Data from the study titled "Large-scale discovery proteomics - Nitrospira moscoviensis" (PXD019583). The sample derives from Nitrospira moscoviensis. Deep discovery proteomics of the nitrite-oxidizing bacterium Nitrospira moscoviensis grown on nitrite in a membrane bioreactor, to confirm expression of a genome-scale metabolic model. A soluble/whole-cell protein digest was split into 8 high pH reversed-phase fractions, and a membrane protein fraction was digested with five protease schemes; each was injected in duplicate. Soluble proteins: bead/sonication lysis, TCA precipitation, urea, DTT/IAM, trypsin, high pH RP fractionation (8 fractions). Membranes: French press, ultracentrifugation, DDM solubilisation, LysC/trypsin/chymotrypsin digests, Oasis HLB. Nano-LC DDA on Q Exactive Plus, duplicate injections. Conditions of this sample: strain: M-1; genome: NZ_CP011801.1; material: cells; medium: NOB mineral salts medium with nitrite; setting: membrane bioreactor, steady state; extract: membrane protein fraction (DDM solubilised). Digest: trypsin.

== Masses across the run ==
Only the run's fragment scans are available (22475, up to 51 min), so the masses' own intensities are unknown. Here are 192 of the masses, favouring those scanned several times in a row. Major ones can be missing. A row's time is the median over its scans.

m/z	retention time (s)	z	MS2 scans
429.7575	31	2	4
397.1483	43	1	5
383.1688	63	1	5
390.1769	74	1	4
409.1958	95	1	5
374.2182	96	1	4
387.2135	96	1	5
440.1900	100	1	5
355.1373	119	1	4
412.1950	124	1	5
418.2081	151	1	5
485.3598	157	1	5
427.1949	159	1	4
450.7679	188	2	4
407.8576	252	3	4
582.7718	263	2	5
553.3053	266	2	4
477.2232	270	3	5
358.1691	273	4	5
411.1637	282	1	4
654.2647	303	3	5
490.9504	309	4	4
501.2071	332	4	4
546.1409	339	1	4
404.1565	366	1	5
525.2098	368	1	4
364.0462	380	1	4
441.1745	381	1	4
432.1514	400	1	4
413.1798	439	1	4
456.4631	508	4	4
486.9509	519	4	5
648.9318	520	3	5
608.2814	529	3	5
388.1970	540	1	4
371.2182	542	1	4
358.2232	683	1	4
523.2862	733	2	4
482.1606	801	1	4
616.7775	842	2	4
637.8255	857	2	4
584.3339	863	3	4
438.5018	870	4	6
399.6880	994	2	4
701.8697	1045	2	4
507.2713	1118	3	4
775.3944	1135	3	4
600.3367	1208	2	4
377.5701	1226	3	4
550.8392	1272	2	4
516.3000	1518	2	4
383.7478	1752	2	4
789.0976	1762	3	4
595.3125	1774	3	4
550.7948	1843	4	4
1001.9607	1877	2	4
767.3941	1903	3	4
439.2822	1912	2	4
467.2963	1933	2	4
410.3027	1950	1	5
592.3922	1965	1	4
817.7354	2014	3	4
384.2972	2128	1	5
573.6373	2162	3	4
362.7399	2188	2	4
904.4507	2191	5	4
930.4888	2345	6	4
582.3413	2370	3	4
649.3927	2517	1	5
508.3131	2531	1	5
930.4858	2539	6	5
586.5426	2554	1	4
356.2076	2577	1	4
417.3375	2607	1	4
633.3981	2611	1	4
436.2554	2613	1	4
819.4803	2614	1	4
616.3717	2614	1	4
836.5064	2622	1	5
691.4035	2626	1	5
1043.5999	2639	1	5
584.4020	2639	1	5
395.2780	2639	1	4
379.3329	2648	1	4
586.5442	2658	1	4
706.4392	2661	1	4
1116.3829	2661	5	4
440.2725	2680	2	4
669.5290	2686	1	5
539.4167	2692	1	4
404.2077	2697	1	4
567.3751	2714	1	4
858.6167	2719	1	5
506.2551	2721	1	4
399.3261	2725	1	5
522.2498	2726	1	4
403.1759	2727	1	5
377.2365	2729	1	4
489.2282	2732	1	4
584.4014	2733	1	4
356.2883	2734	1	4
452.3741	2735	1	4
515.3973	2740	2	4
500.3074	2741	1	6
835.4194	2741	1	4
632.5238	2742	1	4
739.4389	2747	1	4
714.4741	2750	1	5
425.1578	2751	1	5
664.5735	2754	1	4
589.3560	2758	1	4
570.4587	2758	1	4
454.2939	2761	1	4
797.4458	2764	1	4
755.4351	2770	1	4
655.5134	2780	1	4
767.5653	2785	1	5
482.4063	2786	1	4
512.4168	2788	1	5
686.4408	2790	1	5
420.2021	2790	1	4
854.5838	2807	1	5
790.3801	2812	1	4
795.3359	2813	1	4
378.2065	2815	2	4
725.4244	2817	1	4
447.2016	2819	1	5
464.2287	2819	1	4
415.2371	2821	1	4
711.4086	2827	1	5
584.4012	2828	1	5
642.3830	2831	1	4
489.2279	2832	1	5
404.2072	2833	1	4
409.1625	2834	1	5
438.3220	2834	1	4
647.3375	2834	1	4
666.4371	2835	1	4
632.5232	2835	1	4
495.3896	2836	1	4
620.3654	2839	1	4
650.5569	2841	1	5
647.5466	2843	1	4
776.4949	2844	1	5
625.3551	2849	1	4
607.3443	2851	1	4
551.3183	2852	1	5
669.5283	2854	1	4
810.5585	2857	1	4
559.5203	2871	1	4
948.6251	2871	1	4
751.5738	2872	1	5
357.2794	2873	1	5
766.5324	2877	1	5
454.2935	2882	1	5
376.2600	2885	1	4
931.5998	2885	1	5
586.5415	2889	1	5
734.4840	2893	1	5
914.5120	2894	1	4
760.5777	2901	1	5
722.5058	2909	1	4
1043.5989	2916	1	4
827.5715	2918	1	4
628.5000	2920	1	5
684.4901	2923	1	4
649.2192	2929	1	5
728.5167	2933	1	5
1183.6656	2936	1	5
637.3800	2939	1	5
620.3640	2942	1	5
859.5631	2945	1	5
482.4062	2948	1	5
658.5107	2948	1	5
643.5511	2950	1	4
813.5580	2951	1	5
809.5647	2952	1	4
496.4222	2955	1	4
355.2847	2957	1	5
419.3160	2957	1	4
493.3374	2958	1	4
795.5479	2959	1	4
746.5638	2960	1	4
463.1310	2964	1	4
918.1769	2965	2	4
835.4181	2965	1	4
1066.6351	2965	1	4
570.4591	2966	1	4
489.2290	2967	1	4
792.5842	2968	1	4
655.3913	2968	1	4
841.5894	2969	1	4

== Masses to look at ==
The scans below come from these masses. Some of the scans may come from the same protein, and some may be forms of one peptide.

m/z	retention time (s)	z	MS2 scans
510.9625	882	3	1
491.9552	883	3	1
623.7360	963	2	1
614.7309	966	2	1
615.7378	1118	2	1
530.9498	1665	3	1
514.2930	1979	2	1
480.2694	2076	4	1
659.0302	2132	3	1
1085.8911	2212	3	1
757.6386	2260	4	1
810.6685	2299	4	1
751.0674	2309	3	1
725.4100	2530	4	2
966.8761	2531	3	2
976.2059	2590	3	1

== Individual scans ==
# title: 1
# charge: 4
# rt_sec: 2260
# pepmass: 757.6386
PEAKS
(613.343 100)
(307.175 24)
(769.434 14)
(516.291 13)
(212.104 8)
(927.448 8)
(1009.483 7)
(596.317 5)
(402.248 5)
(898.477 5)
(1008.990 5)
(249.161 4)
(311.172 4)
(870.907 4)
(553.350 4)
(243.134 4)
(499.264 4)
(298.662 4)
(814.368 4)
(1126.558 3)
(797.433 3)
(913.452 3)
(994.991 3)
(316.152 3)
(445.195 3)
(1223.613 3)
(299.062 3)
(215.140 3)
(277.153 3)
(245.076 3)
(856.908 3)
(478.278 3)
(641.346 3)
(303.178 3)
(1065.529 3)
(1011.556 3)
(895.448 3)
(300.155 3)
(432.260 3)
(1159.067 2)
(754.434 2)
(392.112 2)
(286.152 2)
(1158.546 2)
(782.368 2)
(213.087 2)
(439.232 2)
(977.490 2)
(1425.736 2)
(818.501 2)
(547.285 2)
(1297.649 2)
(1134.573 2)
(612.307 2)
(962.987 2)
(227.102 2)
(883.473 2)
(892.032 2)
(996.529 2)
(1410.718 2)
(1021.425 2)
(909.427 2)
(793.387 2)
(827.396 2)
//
Fragment ions:
| m/z | ion |
|---|---|
| 212.10 | int PN |
| 215.14 | int EL-CO |
| 243.13 | int EL |
| 245.08 | int DE |
| 249.16 | int LY-CO |
| 277.15 | int LY |
| 286.15 | y2-NH3+ |
| 298.66 | y5-NH3++ |
| 300.16 | int LEG |
| 303.18 | y2+ |
| 307.18 | y5++ |
| 311.17 | int VPN |
| 316.15 | b3+ |
| 392.11 | int DEM(+15.99) |
| 402.25 | y3+ |
| 439.23 | int PNVQ |
| 445.20 | b4+ |
| 478.28 | int LIGH(+57.02) |
| 499.26 | y4-NH3+ |
| 516.29 | y4+ |
| 596.32 | y5-NH3+ |
| 613.34 | y5+ |
| 769.43 | y7+ |
| 814.37 | b14++ |
| 870.91 | b15++ |
| 898.48 | y8+ |
| 927.45 | b16++ |
| 1008.99 | b17++ |
| 1009.48 | b17++ 13C |
| 1011.56 | y9+ |
| 1021.43 | b9+ |
| 1065.53 | b18++ |
Candidate: SIDEM(+15.99)KDADELIGH(+57.02)ILYLEGVPNVQR [low, 45%]; SIDEM(+15.99)KDADE(+57.02)LIGHILYLEGVPNVQR [very low, 15%]; SIDEM(+15.99)K(+57.02)DADELIGHILYLEGVPNVQR [very low, 10%]

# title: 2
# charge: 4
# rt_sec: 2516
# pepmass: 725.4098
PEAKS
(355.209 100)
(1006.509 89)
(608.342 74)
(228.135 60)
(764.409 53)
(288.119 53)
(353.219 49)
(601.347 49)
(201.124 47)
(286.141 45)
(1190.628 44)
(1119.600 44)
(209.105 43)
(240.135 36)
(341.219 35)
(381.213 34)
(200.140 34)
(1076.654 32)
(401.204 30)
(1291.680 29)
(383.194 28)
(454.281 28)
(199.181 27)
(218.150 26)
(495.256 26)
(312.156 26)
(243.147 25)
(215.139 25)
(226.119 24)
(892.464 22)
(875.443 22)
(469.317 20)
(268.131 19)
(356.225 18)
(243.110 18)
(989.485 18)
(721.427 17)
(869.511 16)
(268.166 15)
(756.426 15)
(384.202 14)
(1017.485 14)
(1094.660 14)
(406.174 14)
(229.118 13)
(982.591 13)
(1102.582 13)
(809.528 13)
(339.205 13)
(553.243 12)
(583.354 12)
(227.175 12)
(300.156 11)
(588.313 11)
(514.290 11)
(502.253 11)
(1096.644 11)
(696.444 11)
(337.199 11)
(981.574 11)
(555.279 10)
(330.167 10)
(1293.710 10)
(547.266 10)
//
Fragment ions:
| m/z | ion |
|---|---|
| 199.18 | int LL-CO |
| 200.14 | y2-H2O+ |
| 201.12 | y5+++ |
| 209.11 | int HA |
| 215.14 | int LT |
| 218.15 | y2+ |
| 227.18 | int LL |
| 228.14 | int IN |
| 229.12 | int DL |
| 243.11 | int NQ |
| 243.15 | int NK |
| 268.13 | b3-H2O+ |
| 286.14 | b3+ |
| 288.12 | int TAD |
| 300.16 | int ADL |
| 312.16 | int DLT-H2O |
| 330.17 | int DLT |
| 337.20 | y3-H2O+ |
| 341.22 | int INL |
| 355.21 | y3+ |
| 381.21 | b4-H2O+ |
| 384.20 | int FVH |
| 401.20 | int LTAD |
| 406.17 | int NQY |
| 454.28 | y4+ |
| 469.32 | int LLNK |
| 495.26 | b5-H2O+ |
| 547.27 | int YFVH |
| 553.24 | int NQYF |
| 601.35 | y5+ |
| 608.34 | b6-H2O+ |
| 721.43 | b7-H2O+ |
| 764.41 | y6+ |
| 875.44 | y7-NH3+ |
| 892.46 | y7+ |
| 981.57 | b9+ |
| 989.49 | y8-NH3+ |
| 1006.51 | y8+ |
| 1076.65 | b10-H2O+ |
| 1094.66 | b10+ |
| 1102.58 | y9-NH3+ |
| 1119.60 | y9+ |
| 1190.63 | y10+ |
| 1291.68 | y11+ |
Candidate: EGVINLLNKILTADLTAINQYFVHAK [high, 99%]

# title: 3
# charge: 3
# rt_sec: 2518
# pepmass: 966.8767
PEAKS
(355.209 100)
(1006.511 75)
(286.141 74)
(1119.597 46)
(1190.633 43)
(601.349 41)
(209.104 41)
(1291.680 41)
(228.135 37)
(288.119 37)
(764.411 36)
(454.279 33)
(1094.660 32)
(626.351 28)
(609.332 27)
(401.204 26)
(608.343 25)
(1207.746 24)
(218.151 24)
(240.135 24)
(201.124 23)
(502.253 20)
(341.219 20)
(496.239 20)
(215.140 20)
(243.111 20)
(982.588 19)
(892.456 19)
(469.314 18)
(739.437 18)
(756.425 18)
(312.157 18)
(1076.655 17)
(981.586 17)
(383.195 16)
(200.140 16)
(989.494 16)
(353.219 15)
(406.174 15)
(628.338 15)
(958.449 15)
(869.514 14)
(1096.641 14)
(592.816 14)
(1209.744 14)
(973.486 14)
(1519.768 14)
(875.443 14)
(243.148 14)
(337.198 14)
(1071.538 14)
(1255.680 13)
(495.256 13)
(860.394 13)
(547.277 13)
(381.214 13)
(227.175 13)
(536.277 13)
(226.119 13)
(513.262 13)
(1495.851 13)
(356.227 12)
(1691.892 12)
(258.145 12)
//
Same neutral mass as scan 2, in a different charge state and at about the same time. Shared peaks include that scan's y3+, y4+, y5+, y6+, y8+, y9+, y10+ and y11+.
Fragment ions:
| m/z | ion |
|---|---|
| 200.14 | y2-H2O+ |
| 201.12 | y2-NH3+ |
| 209.10 | int HA |
| 215.14 | int LT |
| 218.15 | y2+ |
| 227.18 | int LL |
| 228.14 | int IN |
| 243.11 | int NQ |
| 243.15 | int NK |
| 258.15 | a3+ |
| 286.14 | b3+ |
| 288.12 | int TAD |
| 337.20 | y3-H2O+ |
| 341.22 | int INL |
| 355.21 | y3+ |
| 356.23 | int LNK |
| 381.21 | b4-H2O+ |
| 401.20 | int LTAD |
| 406.17 | int NQY |
| 454.28 | y4+ |
| 469.31 | int LLNK |
| 495.26 | b5-H2O+ |
| 496.24 | b5-NH3+ |
| 513.26 | b5+ |
| 601.35 | y5+ |
| 608.34 | b6-H2O+ |
| 609.33 | b6-NH3+ |
| 626.35 | b6+ |
| 739.44 | b7+ |
| 764.41 | y6+ |
| 875.44 | y7-NH3+ |
| 981.59 | b9+ |
| 982.59 | b9+ 13C |
| 989.49 | y8-NH3+ |
| 1006.51 | y8+ |
| 1076.66 | b10-H2O+ |
| 1094.66 | b10+ |
| 1119.60 | y9+ |
| 1190.63 | y10+ |
| 1207.75 | b11+ |
| 1291.68 | y11+ |
| 1691.89 | y15+ |
Candidate: EGVINLLNKILTADLTAINQYFVHAK [high, 99%]

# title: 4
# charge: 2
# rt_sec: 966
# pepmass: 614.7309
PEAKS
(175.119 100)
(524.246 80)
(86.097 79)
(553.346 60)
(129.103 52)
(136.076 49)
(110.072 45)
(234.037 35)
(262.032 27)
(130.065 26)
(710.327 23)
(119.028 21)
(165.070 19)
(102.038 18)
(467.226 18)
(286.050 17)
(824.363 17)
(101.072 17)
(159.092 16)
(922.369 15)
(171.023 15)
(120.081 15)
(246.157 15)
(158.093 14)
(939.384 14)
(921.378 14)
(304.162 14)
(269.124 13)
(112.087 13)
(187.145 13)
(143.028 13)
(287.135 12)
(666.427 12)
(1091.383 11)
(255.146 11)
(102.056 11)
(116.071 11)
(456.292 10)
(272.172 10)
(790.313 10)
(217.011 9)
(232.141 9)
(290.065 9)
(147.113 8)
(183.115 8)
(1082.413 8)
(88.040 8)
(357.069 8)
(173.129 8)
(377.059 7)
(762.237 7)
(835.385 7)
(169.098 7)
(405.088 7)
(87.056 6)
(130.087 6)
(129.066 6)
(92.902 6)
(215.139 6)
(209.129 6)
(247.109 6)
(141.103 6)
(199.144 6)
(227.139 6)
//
Fragment ions:
| m/z | ion |
|---|---|
| 87.06 | Imm-N |
| 102.06 | Imm-E |
| 112.09 | Imm-R-NH3 |
| 136.08 | Imm-Y |
| 158.09 | y1-NH3+ |
| 159.09 | Imm-W |
| 175.12 | y1+ |
| 287.14 | y2-NH3+ |
| 290.07 | b2-H2O+ |
| 304.16 | y2+ |
| 405.09 | b3+ |
| 467.23 | y3+ |
| 524.25 | y4+ |
| 710.33 | y5+ |
| 762.24 | b6+ |
| 824.36 | y6+ |
| 921.38 | y7+ |
Candidate: M(+15.99)C(+57.02)D(-18.01)NWGYER [fairly high, 90%]

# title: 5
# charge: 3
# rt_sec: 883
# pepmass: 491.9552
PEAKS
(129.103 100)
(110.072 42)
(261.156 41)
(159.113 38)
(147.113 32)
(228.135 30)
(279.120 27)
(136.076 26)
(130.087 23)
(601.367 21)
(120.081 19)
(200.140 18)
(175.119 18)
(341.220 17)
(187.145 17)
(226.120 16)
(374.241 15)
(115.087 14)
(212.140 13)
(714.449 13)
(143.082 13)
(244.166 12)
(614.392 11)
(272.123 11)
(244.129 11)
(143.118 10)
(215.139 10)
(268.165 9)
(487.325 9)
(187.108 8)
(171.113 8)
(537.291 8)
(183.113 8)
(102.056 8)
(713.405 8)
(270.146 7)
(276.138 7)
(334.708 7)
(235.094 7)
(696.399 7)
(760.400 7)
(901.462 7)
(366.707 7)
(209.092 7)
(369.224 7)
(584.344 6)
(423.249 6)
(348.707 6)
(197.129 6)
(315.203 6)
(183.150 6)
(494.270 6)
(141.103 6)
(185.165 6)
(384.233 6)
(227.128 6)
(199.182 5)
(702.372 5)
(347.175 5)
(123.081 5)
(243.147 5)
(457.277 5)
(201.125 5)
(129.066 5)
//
Fragment ions:
| m/z | ion |
|---|---|
| 102.06 | Imm-E |
| 129.10 | y1-H2O+ |
| 130.09 | y1-NH3+ |
| 147.11 | y1+ |
| 212.14 | b2-CH4SO+ |
| 243.15 | y2-H2O+ |
| 244.13 | y2-NH3+ |
| 244.17 | y4++ |
| 261.16 | y2+ |
| 276.14 | b2+ |
| 341.22 | int INL |
| 347.18 | b3+ |
| 374.24 | y3+ |
| 457.28 | int KAKE |
| 487.33 | y4+ |
| 494.27 | b9++ |
| 584.34 | y5-NH3+ |
| 601.37 | y5+ |
| 696.40 | b7-CH4SO+ |
| 714.45 | y6+ |
| 760.40 | b7+ |
Candidate: M(+15.99)KAKEGVINLLNK [high, 99%]

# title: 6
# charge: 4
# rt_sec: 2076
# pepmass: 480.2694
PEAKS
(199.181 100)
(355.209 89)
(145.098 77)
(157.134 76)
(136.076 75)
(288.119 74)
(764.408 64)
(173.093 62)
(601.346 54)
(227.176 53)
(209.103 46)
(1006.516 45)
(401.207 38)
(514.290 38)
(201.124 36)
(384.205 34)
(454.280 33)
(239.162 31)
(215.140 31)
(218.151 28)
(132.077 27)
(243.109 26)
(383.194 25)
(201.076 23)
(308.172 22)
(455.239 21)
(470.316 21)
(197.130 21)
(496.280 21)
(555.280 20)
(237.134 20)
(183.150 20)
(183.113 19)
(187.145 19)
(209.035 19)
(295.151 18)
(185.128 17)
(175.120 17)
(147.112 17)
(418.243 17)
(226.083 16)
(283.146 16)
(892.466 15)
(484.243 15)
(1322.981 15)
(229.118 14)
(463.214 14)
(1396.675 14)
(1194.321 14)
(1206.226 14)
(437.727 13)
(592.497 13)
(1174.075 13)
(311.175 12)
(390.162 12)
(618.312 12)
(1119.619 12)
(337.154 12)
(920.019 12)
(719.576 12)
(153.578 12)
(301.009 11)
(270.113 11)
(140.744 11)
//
Against scan 3, the neutral mass is about 980.56 Da lighter. Recurring here: that scan's y2+, y3+, y4+, y5+, y6+ and y8+.
Fragment ions:
| m/z | ion |
|---|---|
| 136.08 | Imm-Y |
| 147.11 | y1+ |
| 199.18 | a2+ |
| 201.12 | y5+++ |
| 218.15 | y2+ |
| 227.18 | b2+ |
| 288.12 | int TAD |
| 308.17 | int VHA |
| 355.21 | y3+ |
| 384.21 | int FVH |
| 401.21 | int LTAD |
| 454.28 | y4+ |
| 455.24 | int FVHA |
| 496.28 | b5-H2O+ |
| 514.29 | b5+ |
| 601.35 | y5+ |
| 764.41 | y6+ |
| 892.47 | y7+ |
| 1006.52 | y8+ |
Candidate: ILTADLTAINQYFVHAK [high, 99%]

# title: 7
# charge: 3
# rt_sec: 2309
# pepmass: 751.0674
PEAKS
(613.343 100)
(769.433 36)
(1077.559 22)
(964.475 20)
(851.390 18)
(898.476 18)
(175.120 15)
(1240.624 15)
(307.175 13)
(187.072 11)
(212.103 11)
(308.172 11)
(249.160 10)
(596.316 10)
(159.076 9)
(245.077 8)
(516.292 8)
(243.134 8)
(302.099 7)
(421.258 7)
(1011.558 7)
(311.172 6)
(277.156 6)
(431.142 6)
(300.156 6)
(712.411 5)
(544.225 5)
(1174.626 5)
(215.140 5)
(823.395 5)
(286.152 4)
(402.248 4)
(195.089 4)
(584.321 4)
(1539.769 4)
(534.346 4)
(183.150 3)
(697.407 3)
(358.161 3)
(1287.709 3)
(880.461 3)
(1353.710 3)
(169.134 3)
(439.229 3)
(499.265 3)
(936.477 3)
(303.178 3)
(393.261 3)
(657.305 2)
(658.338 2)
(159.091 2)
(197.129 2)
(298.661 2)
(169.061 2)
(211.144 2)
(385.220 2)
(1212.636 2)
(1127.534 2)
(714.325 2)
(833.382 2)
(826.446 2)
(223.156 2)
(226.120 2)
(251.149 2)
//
Fragment ions:
| m/z | ion |
|---|---|
| 159.08 | a2+ |
| 169.06 | b2-H2O+ |
| 169.13 | int VP-CO |
| 175.12 | y1+ |
| 187.07 | b2+ |
| 195.09 | int GH |
| 197.13 | int VP |
| 212.10 | int PN |
| 215.14 | int EL-CO |
| 223.16 | int HI-CO |
| 243.13 | int EL |
| 245.08 | int DE |
| 249.16 | int LY-CO |
| 251.15 | int HI |
| 277.16 | int LY |
| 286.15 | y2-NH3+ |
| 298.66 | y5-NH3++ |
| 300.16 | int LEG |
| 302.10 | b3+ |
| 303.18 | y2+ |
| 307.18 | y5++ |
| 308.17 | int IGH |
| 311.17 | int VPN |
| 358.16 | int DEL |
| 385.22 | y7++ |
| 402.25 | y3+ |
| 421.26 | int LIGH |
| 431.14 | b4+ |
| 439.23 | int PNVQ |
| 499.27 | y4-NH3+ |
| 516.29 | y4+ |
| 544.23 | b5+ |
| 596.32 | y5-NH3+ |
| 613.34 | y5+ |
| 657.31 | b6+ |
| 712.41 | y6+ |
| 714.33 | b7+ |
| 769.43 | y7+ |
| 823.40 | a8+ |
| 833.38 | b8-H2O+ |
| 851.39 | b8+ |
| 880.46 | y8-H2O+ |
| 898.48 | y8+ |
| 936.48 | a9+ |
| 964.48 | b9+ |
| 1011.56 | y9+ |
| 1077.56 | b10+ |
| 1174.63 | y10+ |
| 1212.64 | a11+ |
| 1240.62 | b11+ |
| 1287.71 | y11+ |
| 1353.71 | b12+ |
| 1539.77 | b14+ |
Candidate: DADELIGHILYLEGVPNVQR [high, 99%]

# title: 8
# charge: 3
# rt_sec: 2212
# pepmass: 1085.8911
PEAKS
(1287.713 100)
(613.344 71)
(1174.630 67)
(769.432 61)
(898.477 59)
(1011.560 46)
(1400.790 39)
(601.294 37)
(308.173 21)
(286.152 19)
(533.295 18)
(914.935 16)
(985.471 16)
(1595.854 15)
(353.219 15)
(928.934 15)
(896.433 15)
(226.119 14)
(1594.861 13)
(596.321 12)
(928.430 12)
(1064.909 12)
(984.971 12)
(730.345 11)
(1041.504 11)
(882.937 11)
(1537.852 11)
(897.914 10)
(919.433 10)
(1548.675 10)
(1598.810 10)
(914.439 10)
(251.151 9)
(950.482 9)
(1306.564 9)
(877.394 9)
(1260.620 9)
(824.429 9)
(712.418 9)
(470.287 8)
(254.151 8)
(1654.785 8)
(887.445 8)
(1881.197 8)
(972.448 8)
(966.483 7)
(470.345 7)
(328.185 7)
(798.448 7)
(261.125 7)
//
Compared with scan 7, the neutral mass is about 1004.47 Da heavier. Shared peaks include scan 7's y5+, y6+, y7+, y8+, y9+, y10+ and y11+. Shifted by that mass: scan 7's b3+ to 1306.56 (b11+ here), b5+ to 1548.68 (b13+ here).
Fragment ions:
| m/z | ion |
|---|---|
| 251.15 | int HI |
| 254.15 | int GVP |
| 286.15 | b2+ |
| 308.17 | int IGH |
| 596.32 | y5-NH3+ |
| 601.29 | b5+ |
| 613.34 | y5+ |
| 712.42 | y6+ |
| 730.35 | b6+ |
| 769.43 | y7+ |
| 898.48 | y8+ |
| 919.43 | b16-H2O++ |
| 928.43 | b16++ |
| 928.93 | b16++ 13C |
| 984.97 | b17++ |
| 985.47 | b17++ 13C |
| 1011.56 | y9+ |
| 1041.50 | b18++ |
| 1174.63 | y10+ |
| 1287.71 | y11+ |
| 1306.56 | b11+ |
| 1400.79 | y12+ |
| 1537.85 | y13+ |
| 1548.68 | b13+ |
| 1594.86 | y14+ |
| 1595.85 | y14+ 13C |
| 1654.79 | b15-CH4SO+ |
Candidate: ERSIDEM(+15.99)KDADELIGHILYLEGVPNVQR [fairly high, 90%]

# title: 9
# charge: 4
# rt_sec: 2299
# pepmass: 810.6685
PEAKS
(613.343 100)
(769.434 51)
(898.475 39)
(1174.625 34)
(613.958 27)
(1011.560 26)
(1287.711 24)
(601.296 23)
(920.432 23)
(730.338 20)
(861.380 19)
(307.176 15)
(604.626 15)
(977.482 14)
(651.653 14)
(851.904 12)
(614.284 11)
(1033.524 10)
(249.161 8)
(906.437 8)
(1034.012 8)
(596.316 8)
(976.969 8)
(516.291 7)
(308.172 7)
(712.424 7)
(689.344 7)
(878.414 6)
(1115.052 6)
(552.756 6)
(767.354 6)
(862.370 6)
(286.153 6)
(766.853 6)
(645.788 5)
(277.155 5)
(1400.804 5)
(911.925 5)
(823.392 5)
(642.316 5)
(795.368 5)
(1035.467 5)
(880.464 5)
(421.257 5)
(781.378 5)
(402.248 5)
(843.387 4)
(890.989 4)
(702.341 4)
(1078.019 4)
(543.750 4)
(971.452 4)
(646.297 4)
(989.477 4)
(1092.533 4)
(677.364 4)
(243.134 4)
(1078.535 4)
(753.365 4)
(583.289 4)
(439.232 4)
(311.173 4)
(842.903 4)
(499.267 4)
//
Compared with scan 8, this peptide measures about 16.01 Da lighter. Shared peaks include that scan's b6+, y5+, y7+, y8+, y9+, y10+, y11+ and y12+. Shifted by that mass, divided by the ion's charge: scan 8's b16++ to 920.43, b17++ to 976.97, b18++ to 1033.52.
Fragment ions:
| m/z | ion |
|---|---|
| 243.13 | int EL |
| 249.16 | int LY-CO |
| 277.16 | int LY |
| 286.15 | b2+ |
| 307.18 | y5++ |
| 308.17 | int IGH |
| 311.17 | int VPN |
| 402.25 | y3+ |
| 421.26 | int LIGH |
| 439.23 | int PNVQ |
| 499.27 | y4-NH3+ |
| 516.29 | y4+ |
| 543.75 | b9-H2O++ |
| 552.76 | b9++ |
| 583.29 | b5-H2O+ |
| 596.32 | y5-NH3+ |
| 601.30 | b5+ |
| 613.34 | y5+ |
| 613.96 | b16+++ |
| 645.79 | b11++ |
| 651.65 | b17+++ |
| 689.34 | b18+++ |
| 702.34 | a6+ |
| 730.34 | b6+ |
| 766.85 | b13++ |
| 767.35 | b13++ 13C |
| 769.43 | y7+ |
| 823.39 | b14++ |
| 842.90 | b15-H2O++ |
| 843.39 | b15-NH3++ |
| 851.90 | b15++ |
| 861.38 | b7+ |
| 880.46 | y23+++ |
| 898.48 | y8+ |
| 911.93 | b16-NH3++ |
| 920.43 | b16++ |
| 976.97 | b17++ |
| 989.48 | b8+ |
| 1011.56 | y9+ |
| 1033.52 | b18++ |
| 1115.05 | b19++ |
| 1174.63 | y10+ |
| 1287.71 | y11+ |
| 1400.80 | y12+ |
Candidate: ERSIDEMKDADELIGHILYLEGVPNVQR [high, 99%]

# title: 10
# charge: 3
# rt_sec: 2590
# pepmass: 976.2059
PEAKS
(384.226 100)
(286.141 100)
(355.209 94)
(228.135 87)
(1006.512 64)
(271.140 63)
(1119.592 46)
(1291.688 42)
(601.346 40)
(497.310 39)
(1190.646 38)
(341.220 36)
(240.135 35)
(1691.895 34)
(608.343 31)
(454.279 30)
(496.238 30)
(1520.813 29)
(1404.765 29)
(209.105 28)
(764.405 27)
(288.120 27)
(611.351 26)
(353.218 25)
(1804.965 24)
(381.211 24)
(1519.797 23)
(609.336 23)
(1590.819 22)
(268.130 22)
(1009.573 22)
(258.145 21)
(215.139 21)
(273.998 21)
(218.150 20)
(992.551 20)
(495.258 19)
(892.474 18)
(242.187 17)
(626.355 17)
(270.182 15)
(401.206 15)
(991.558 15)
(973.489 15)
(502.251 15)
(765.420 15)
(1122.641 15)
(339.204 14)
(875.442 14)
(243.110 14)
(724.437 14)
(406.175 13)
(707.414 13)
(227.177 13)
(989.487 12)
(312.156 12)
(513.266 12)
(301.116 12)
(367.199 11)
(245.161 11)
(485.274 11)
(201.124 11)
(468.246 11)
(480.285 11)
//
Fragment ions: none
Candidate: none found

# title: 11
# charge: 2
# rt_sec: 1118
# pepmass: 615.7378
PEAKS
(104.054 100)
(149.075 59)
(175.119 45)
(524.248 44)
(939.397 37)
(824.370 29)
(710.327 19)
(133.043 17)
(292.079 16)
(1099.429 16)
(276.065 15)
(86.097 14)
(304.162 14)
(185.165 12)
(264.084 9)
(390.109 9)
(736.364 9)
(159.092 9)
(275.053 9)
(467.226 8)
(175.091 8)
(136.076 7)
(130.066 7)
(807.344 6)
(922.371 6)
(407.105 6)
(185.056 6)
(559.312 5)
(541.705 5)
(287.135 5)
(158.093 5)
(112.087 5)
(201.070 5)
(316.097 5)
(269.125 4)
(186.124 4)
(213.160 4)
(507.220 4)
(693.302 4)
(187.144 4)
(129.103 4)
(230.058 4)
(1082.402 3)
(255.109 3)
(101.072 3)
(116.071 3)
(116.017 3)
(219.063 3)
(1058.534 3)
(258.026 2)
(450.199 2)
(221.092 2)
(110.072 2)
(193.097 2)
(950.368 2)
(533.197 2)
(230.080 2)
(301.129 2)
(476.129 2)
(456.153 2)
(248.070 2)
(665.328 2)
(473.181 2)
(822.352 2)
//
Relative to scan 4, this peptide measures about 2.01 Da heavier. Recurring here: scan 4's y1+, y2+, y3+, y4+, y5+ and y6+. Moved by the same mass: that scan's b3+ to 407.11.
Fragment ions:
| m/z | ion |
|---|---|
| 104.05 | Imm-M |
| 112.09 | Imm-R-NH3 |
| 133.04 | Imm-C(cam) |
| 136.08 | Imm-Y |
| 158.09 | y1-NH3+ |
| 159.09 | Imm-W |
| 175.12 | y1+ |
| 193.10 | int GY-CO |
| 221.09 | int GY |
| 230.08 | int DN |
| 248.07 | int C(+57.02)D-CO |
| 264.08 | a2+ |
| 276.07 | int C(+57.02)D |
| 287.14 | y2-NH3+ |
| 292.08 | b2+ |
| 301.13 | int NW |
| 304.16 | y2+ |
| 390.11 | int C(+57.02)DN |
| 407.11 | b3+ |
| 450.20 | y3-NH3+ |
| 467.23 | y3+ |
| 473.18 | int DNWG |
| 507.22 | y4-NH3+ |
| 524.25 | y4+ |
| 541.71 | y8-NH3++ |
| 693.30 | y5-NH3+ |
| 710.33 | y5+ |
| 807.34 | y6-NH3+ |
| 824.37 | y6+ |
| 922.37 | y7-NH3+ |
| 939.40 | y7+ |
| 1082.40 | y8-NH3+ |
| 1099.43 | y8+ |
Candidate: MC(+57.02)DNWGYER [high, 99%]

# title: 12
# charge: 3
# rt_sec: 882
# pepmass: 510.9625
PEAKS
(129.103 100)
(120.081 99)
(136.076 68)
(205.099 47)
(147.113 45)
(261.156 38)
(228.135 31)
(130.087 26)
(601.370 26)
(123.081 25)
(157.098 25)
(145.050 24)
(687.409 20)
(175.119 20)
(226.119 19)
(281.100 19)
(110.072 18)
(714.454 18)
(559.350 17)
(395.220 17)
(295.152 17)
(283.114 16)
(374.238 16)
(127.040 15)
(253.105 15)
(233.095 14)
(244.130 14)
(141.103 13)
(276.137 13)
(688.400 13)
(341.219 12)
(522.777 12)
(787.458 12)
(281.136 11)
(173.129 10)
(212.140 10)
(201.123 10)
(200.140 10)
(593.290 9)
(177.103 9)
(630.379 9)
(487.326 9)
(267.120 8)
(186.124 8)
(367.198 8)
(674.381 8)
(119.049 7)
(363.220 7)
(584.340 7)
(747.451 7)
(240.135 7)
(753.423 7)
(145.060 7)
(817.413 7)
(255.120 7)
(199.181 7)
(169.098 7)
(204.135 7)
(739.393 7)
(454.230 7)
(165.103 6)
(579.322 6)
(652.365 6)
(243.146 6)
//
Relative to scan 5, this peptide measures about 57.02 Da heavier. The peaks in common include that scan's b2+, y1+, y2+, y3+, y4+, y5+ and y6+. Shifted by that mass, divided by the ion's charge: that scan's b7+ to 817.41, b9++ to 522.78.
Fragment ions:
| m/z | ion |
|---|---|
| 129.10 | y1-H2O+ |
| 130.09 | y1-NH3+ |
| 147.11 | y1+ |
| 212.14 | b2-CH4SO+ |
| 243.15 | y2-H2O+ |
| 244.13 | y2-NH3+ |
| 261.16 | y2+ |
| 276.14 | b2+ |
| 341.22 | int INL |
| 374.24 | y3+ |
| 487.33 | y4+ |
| 522.78 | b9++ |
| 579.32 | b10++ |
| 584.34 | y5-NH3+ |
| 601.37 | y5+ |
| 714.45 | y6+ |
| 753.42 | b7-CH4SO+ |
| 817.41 | b7+ |
Candidate: M(+15.99)KAK(+57.02)EGVINLLNK [low, 50%]; M(+15.99)KAKE(+57.02)GVINLLNK [very low, 15%]

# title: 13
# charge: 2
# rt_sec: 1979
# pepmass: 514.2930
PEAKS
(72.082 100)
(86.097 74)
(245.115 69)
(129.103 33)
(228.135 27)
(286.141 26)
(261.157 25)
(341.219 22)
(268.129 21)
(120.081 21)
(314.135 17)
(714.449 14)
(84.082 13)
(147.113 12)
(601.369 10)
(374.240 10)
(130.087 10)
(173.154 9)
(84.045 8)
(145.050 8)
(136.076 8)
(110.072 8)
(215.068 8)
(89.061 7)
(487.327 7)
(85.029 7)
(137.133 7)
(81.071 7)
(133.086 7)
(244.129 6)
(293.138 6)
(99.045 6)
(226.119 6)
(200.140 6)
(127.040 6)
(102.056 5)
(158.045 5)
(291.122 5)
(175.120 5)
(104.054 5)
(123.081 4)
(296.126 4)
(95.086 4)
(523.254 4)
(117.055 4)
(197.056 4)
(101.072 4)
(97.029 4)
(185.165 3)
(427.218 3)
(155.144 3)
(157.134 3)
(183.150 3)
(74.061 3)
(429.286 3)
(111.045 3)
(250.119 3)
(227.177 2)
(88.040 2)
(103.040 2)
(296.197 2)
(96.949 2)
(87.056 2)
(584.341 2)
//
Against scan 5, this peptide measures about 446.27 Da lighter. The peaks in common include scan 5's y1+, y2+, y3+, y4+, y5+ and y6+. Moved by the same mass: scan 5's b7+ to 314.14 (b3+ here).
Fragment ions:
| m/z | ion |
|---|---|
| 72.08 | Imm-V |
| 84.05 | Imm-E-H2O |
| 84.08 | Imm-K-NH3 |
| 86.10 | Imm-L/I |
| 87.06 | Imm-N |
| 102.06 | Imm-E |
| 129.10 | y1-H2O+ |
| 130.09 | y1-NH3+ |
| 147.11 | y1+ |
| 158.05 | b1+ |
| 197.06 | b2-H2O+ |
| 200.14 | int IN-CO |
| 215.07 | b2+ |
| 227.18 | int LL |
| 228.14 | int IN |
| 244.13 | y2-NH3+ |
| 261.16 | y2+ |
| 286.14 | a3+ |
| 296.13 | b3-H2O+ |
| 314.14 | b3+ |
| 341.22 | int INL |
| 374.24 | y3+ |
| 427.22 | b4+ |
| 487.33 | y4+ |
| 523.25 | b5-H2O+ |
| 584.34 | y5-NH3+ |
| 601.37 | y5+ |
| 714.45 | y6+ |
Candidate: (+27.99)-EGVINLLNK [fairly high, 85%]

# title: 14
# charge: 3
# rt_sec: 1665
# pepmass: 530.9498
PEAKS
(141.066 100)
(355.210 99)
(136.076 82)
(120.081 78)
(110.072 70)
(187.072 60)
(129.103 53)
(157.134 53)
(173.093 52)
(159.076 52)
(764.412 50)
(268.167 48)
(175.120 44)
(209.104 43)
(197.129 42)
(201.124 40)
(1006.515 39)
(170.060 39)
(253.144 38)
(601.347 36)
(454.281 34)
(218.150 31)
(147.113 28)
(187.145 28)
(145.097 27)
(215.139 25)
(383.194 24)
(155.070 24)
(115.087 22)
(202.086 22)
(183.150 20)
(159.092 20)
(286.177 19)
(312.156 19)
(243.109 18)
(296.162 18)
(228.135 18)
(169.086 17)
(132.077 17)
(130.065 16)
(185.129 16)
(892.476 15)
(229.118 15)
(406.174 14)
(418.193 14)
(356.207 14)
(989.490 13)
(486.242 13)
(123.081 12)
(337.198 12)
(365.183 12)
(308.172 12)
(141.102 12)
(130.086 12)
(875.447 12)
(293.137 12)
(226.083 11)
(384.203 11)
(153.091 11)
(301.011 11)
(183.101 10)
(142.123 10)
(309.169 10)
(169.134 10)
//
Compared with scan 6, this peptide measures about 327.22 Da lighter. Recurring here: that scan's y1+, y2+, y3+, y4+, y5+, y6+, y7+ and y8+. Moved by the same mass: scan 6's b5+ to 187.07 (b2+ here).
Fragment ions:
| m/z | ion |
|---|---|
| 110.07 | Imm-H |
| 120.08 | Imm-F |
| 129.10 | y1-H2O+ |
| 130.09 | y1-NH3+ |
| 136.08 | Imm-Y |
| 145.10 | int TA-CO |
| 147.11 | y1+ |
| 157.13 | int AI-CO |
| 159.08 | a2+ |
| 173.09 | int TA |
| 185.13 | int AI |
| 187.07 | b2+ |
| 187.15 | int LT-CO |
| 197.13 | int LT-H2O |
| 201.12 | y2-NH3+ |
| 209.10 | int HA |
| 215.14 | int LT |
| 218.15 | y2+ |
| 228.14 | int IN |
| 229.12 | int DL |
| 243.11 | int NQ |
| 268.17 | int LTA-H2O |
| 286.18 | int LTA |
| 308.17 | int VHA |
| 337.20 | y3-H2O+ |
| 355.21 | y3+ |
| 383.19 | b4-H2O+ |
| 384.20 | int FVH |
| 406.17 | int NQY |
| 454.28 | y4+ |
| 601.35 | y5+ |
| 764.41 | y6+ |
| 875.45 | y7-NH3+ |
| 892.48 | y7+ |
| 989.49 | y8-NH3+ |
| 1006.52 | y8+ |
Candidate: ADLTAINQYFVHAK [high, 99%]

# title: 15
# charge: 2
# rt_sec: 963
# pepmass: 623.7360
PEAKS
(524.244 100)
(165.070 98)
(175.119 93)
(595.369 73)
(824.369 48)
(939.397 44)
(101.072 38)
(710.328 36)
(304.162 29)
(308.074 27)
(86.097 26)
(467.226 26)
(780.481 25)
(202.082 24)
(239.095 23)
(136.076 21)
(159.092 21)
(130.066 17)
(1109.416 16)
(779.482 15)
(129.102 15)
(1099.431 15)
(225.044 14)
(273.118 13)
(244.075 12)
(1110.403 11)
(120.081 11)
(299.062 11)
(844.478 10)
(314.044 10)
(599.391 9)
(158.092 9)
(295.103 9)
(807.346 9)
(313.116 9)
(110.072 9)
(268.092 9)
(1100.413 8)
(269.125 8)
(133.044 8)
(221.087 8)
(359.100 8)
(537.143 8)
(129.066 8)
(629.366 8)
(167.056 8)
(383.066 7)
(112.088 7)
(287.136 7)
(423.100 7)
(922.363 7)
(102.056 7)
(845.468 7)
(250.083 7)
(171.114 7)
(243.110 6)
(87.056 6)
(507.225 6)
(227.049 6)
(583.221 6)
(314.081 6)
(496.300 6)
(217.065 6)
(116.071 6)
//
Relative to scan 11, the neutral mass is about 16.00 Da heavier. Recurring here: scan 11's y1+, y2+, y3+, y4+, y5+, y6+, y7+ and y8+. Shifted by that mass: that scan's b2+ to 308.07, b3+ to 423.10.
Fragment ions:
| m/z | ion |
|---|---|
| 87.06 | Imm-N |
| 102.06 | Imm-E |
| 112.09 | Imm-R-NH3 |
| 133.04 | Imm-C(cam) |
| 136.08 | Imm-Y |
| 158.09 | y1-NH3+ |
| 159.09 | Imm-W |
| 175.12 | y1+ |
| 244.08 | b2-CH4SO+ |
| 287.14 | y2-NH3+ |
| 304.16 | y2+ |
| 308.07 | b2+ |
| 359.10 | b3-CH4SO+ |
| 423.10 | b3+ |
| 467.23 | y3+ |
| 507.23 | y4-NH3+ |
| 524.24 | y4+ |
| 537.14 | b4+ |
| 710.33 | y5+ |
| 807.35 | y6-NH3+ |
| 824.37 | y6+ |
| 922.36 | y7-NH3+ |
| 939.40 | y7+ |
| 1099.43 | y8+ |
Candidate: M(+15.99)C(+57.02)DNWGYER [high, 99%]

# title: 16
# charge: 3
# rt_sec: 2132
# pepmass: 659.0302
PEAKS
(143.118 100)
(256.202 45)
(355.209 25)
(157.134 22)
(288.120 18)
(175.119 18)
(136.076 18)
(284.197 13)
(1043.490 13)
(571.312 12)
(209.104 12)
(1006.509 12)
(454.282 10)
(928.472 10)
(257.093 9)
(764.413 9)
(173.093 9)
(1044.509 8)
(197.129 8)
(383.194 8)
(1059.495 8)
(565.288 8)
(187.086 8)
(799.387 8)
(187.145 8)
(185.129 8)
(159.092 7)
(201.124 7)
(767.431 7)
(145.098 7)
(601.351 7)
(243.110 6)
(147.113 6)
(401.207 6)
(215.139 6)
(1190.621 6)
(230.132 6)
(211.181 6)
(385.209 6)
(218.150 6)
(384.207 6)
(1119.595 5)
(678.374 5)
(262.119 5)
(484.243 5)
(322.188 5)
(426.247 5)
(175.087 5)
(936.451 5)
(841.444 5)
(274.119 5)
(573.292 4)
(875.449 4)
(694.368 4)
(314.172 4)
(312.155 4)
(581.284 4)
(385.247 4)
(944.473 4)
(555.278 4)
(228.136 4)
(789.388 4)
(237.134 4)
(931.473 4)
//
Compared with scan 6, the neutral mass is about 57.02 Da heavier. Recurring here: that scan's y1+, y2+, y3+, y4+, y5+, y6+ and y8+. Shifted by that mass: that scan's b2+ to 284.20, b5+ to 571.31.
Fragment ions:
| m/z | ion |
|---|---|
| 136.08 | Imm-Y |
| 143.12 | a1+ |
| 145.10 | int TA-CO |
| 147.11 | y1+ |
| 157.13 | int AI-CO |
| 173.09 | int TA |
| 185.13 | int AI |
| 187.15 | int LT-CO |
| 197.13 | int LT-H2O |
| 201.12 | y2-NH3+ |
| 209.10 | int HA |
| 215.14 | int LT |
| 218.15 | y2+ |
| 228.14 | int IN |
| 237.13 | int VH |
| 243.11 | int NQ |
| 256.20 | a2+ |
| 284.20 | b2+ |
| 288.12 | int TAD |
| 355.21 | y3+ |
| 384.21 | int FVH |
| 385.25 | b3+ |
| 401.21 | int LTAD |
| 454.28 | y4+ |
| 571.31 | b5+ |
| 601.35 | y5+ |
| 694.37 | y12-NH3++ |
| 764.41 | y6+ |
| 767.43 | b7-H2O+ |
| 875.45 | y7-NH3+ |
| 1006.51 | y8+ |
| 1119.60 | y9+ |
| 1190.62 | y10+ |
Candidate: (+57.02)-ILTADLTAINQYFVHAK [medium, 75%]

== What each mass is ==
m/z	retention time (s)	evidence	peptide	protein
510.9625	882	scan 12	M(+15.99)KAK(+57.02)EGVINLLNK (uncertain)	bfrB, if the peptide is right
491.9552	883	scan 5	M(+15.99)KAKEGVINLLNK	bfrB
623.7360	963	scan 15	M(+15.99)C(+57.02)DNWGYER	bfrB
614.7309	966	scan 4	M(+15.99)C(+57.02)D(-18.01)NWGYER	bfrB
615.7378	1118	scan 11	MC(+57.02)DNWGYER	bfrB
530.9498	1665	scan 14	ADLTAINQYFVHAK	bfrB
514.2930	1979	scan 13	(+27.99)-EGVINLLNK	bfrB
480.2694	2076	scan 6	ILTADLTAINQYFVHAK	bfrB
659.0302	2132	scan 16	(+57.02)-ILTADLTAINQYFVHAK (uncertain)	bfrB, if the peptide is right
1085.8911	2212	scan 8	ERSIDEM(+15.99)KDADELIGHILYLEGVPNVQR	bfrB
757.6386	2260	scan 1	SIDEM(+15.99)KDADELIGH(+57.02)ILYLEGVPNVQR (only a guess)	bfrB, if the peptide is right
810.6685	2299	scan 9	ERSIDEMKDADELIGHILYLEGVPNVQR	bfrB
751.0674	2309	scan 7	DADELIGHILYLEGVPNVQR	bfrB
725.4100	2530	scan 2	EGVINLLNKILTADLTAINQYFVHAK	bfrB
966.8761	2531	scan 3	EGVINLLNKILTADLTAINQYFVHAK	bfrB
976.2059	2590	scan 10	unlabelled	-

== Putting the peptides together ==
- Scans 2, 3, 4, 5, 6, 7, 8, 9, 11, 13, 14 and 15: 8 peptides of Bacterioferritin (bfrB, A0A0K2G8K8). These scans cover residues 1-39 and 46-73 of its 158 residues. Scans 1, 12 and 16 may belong here too.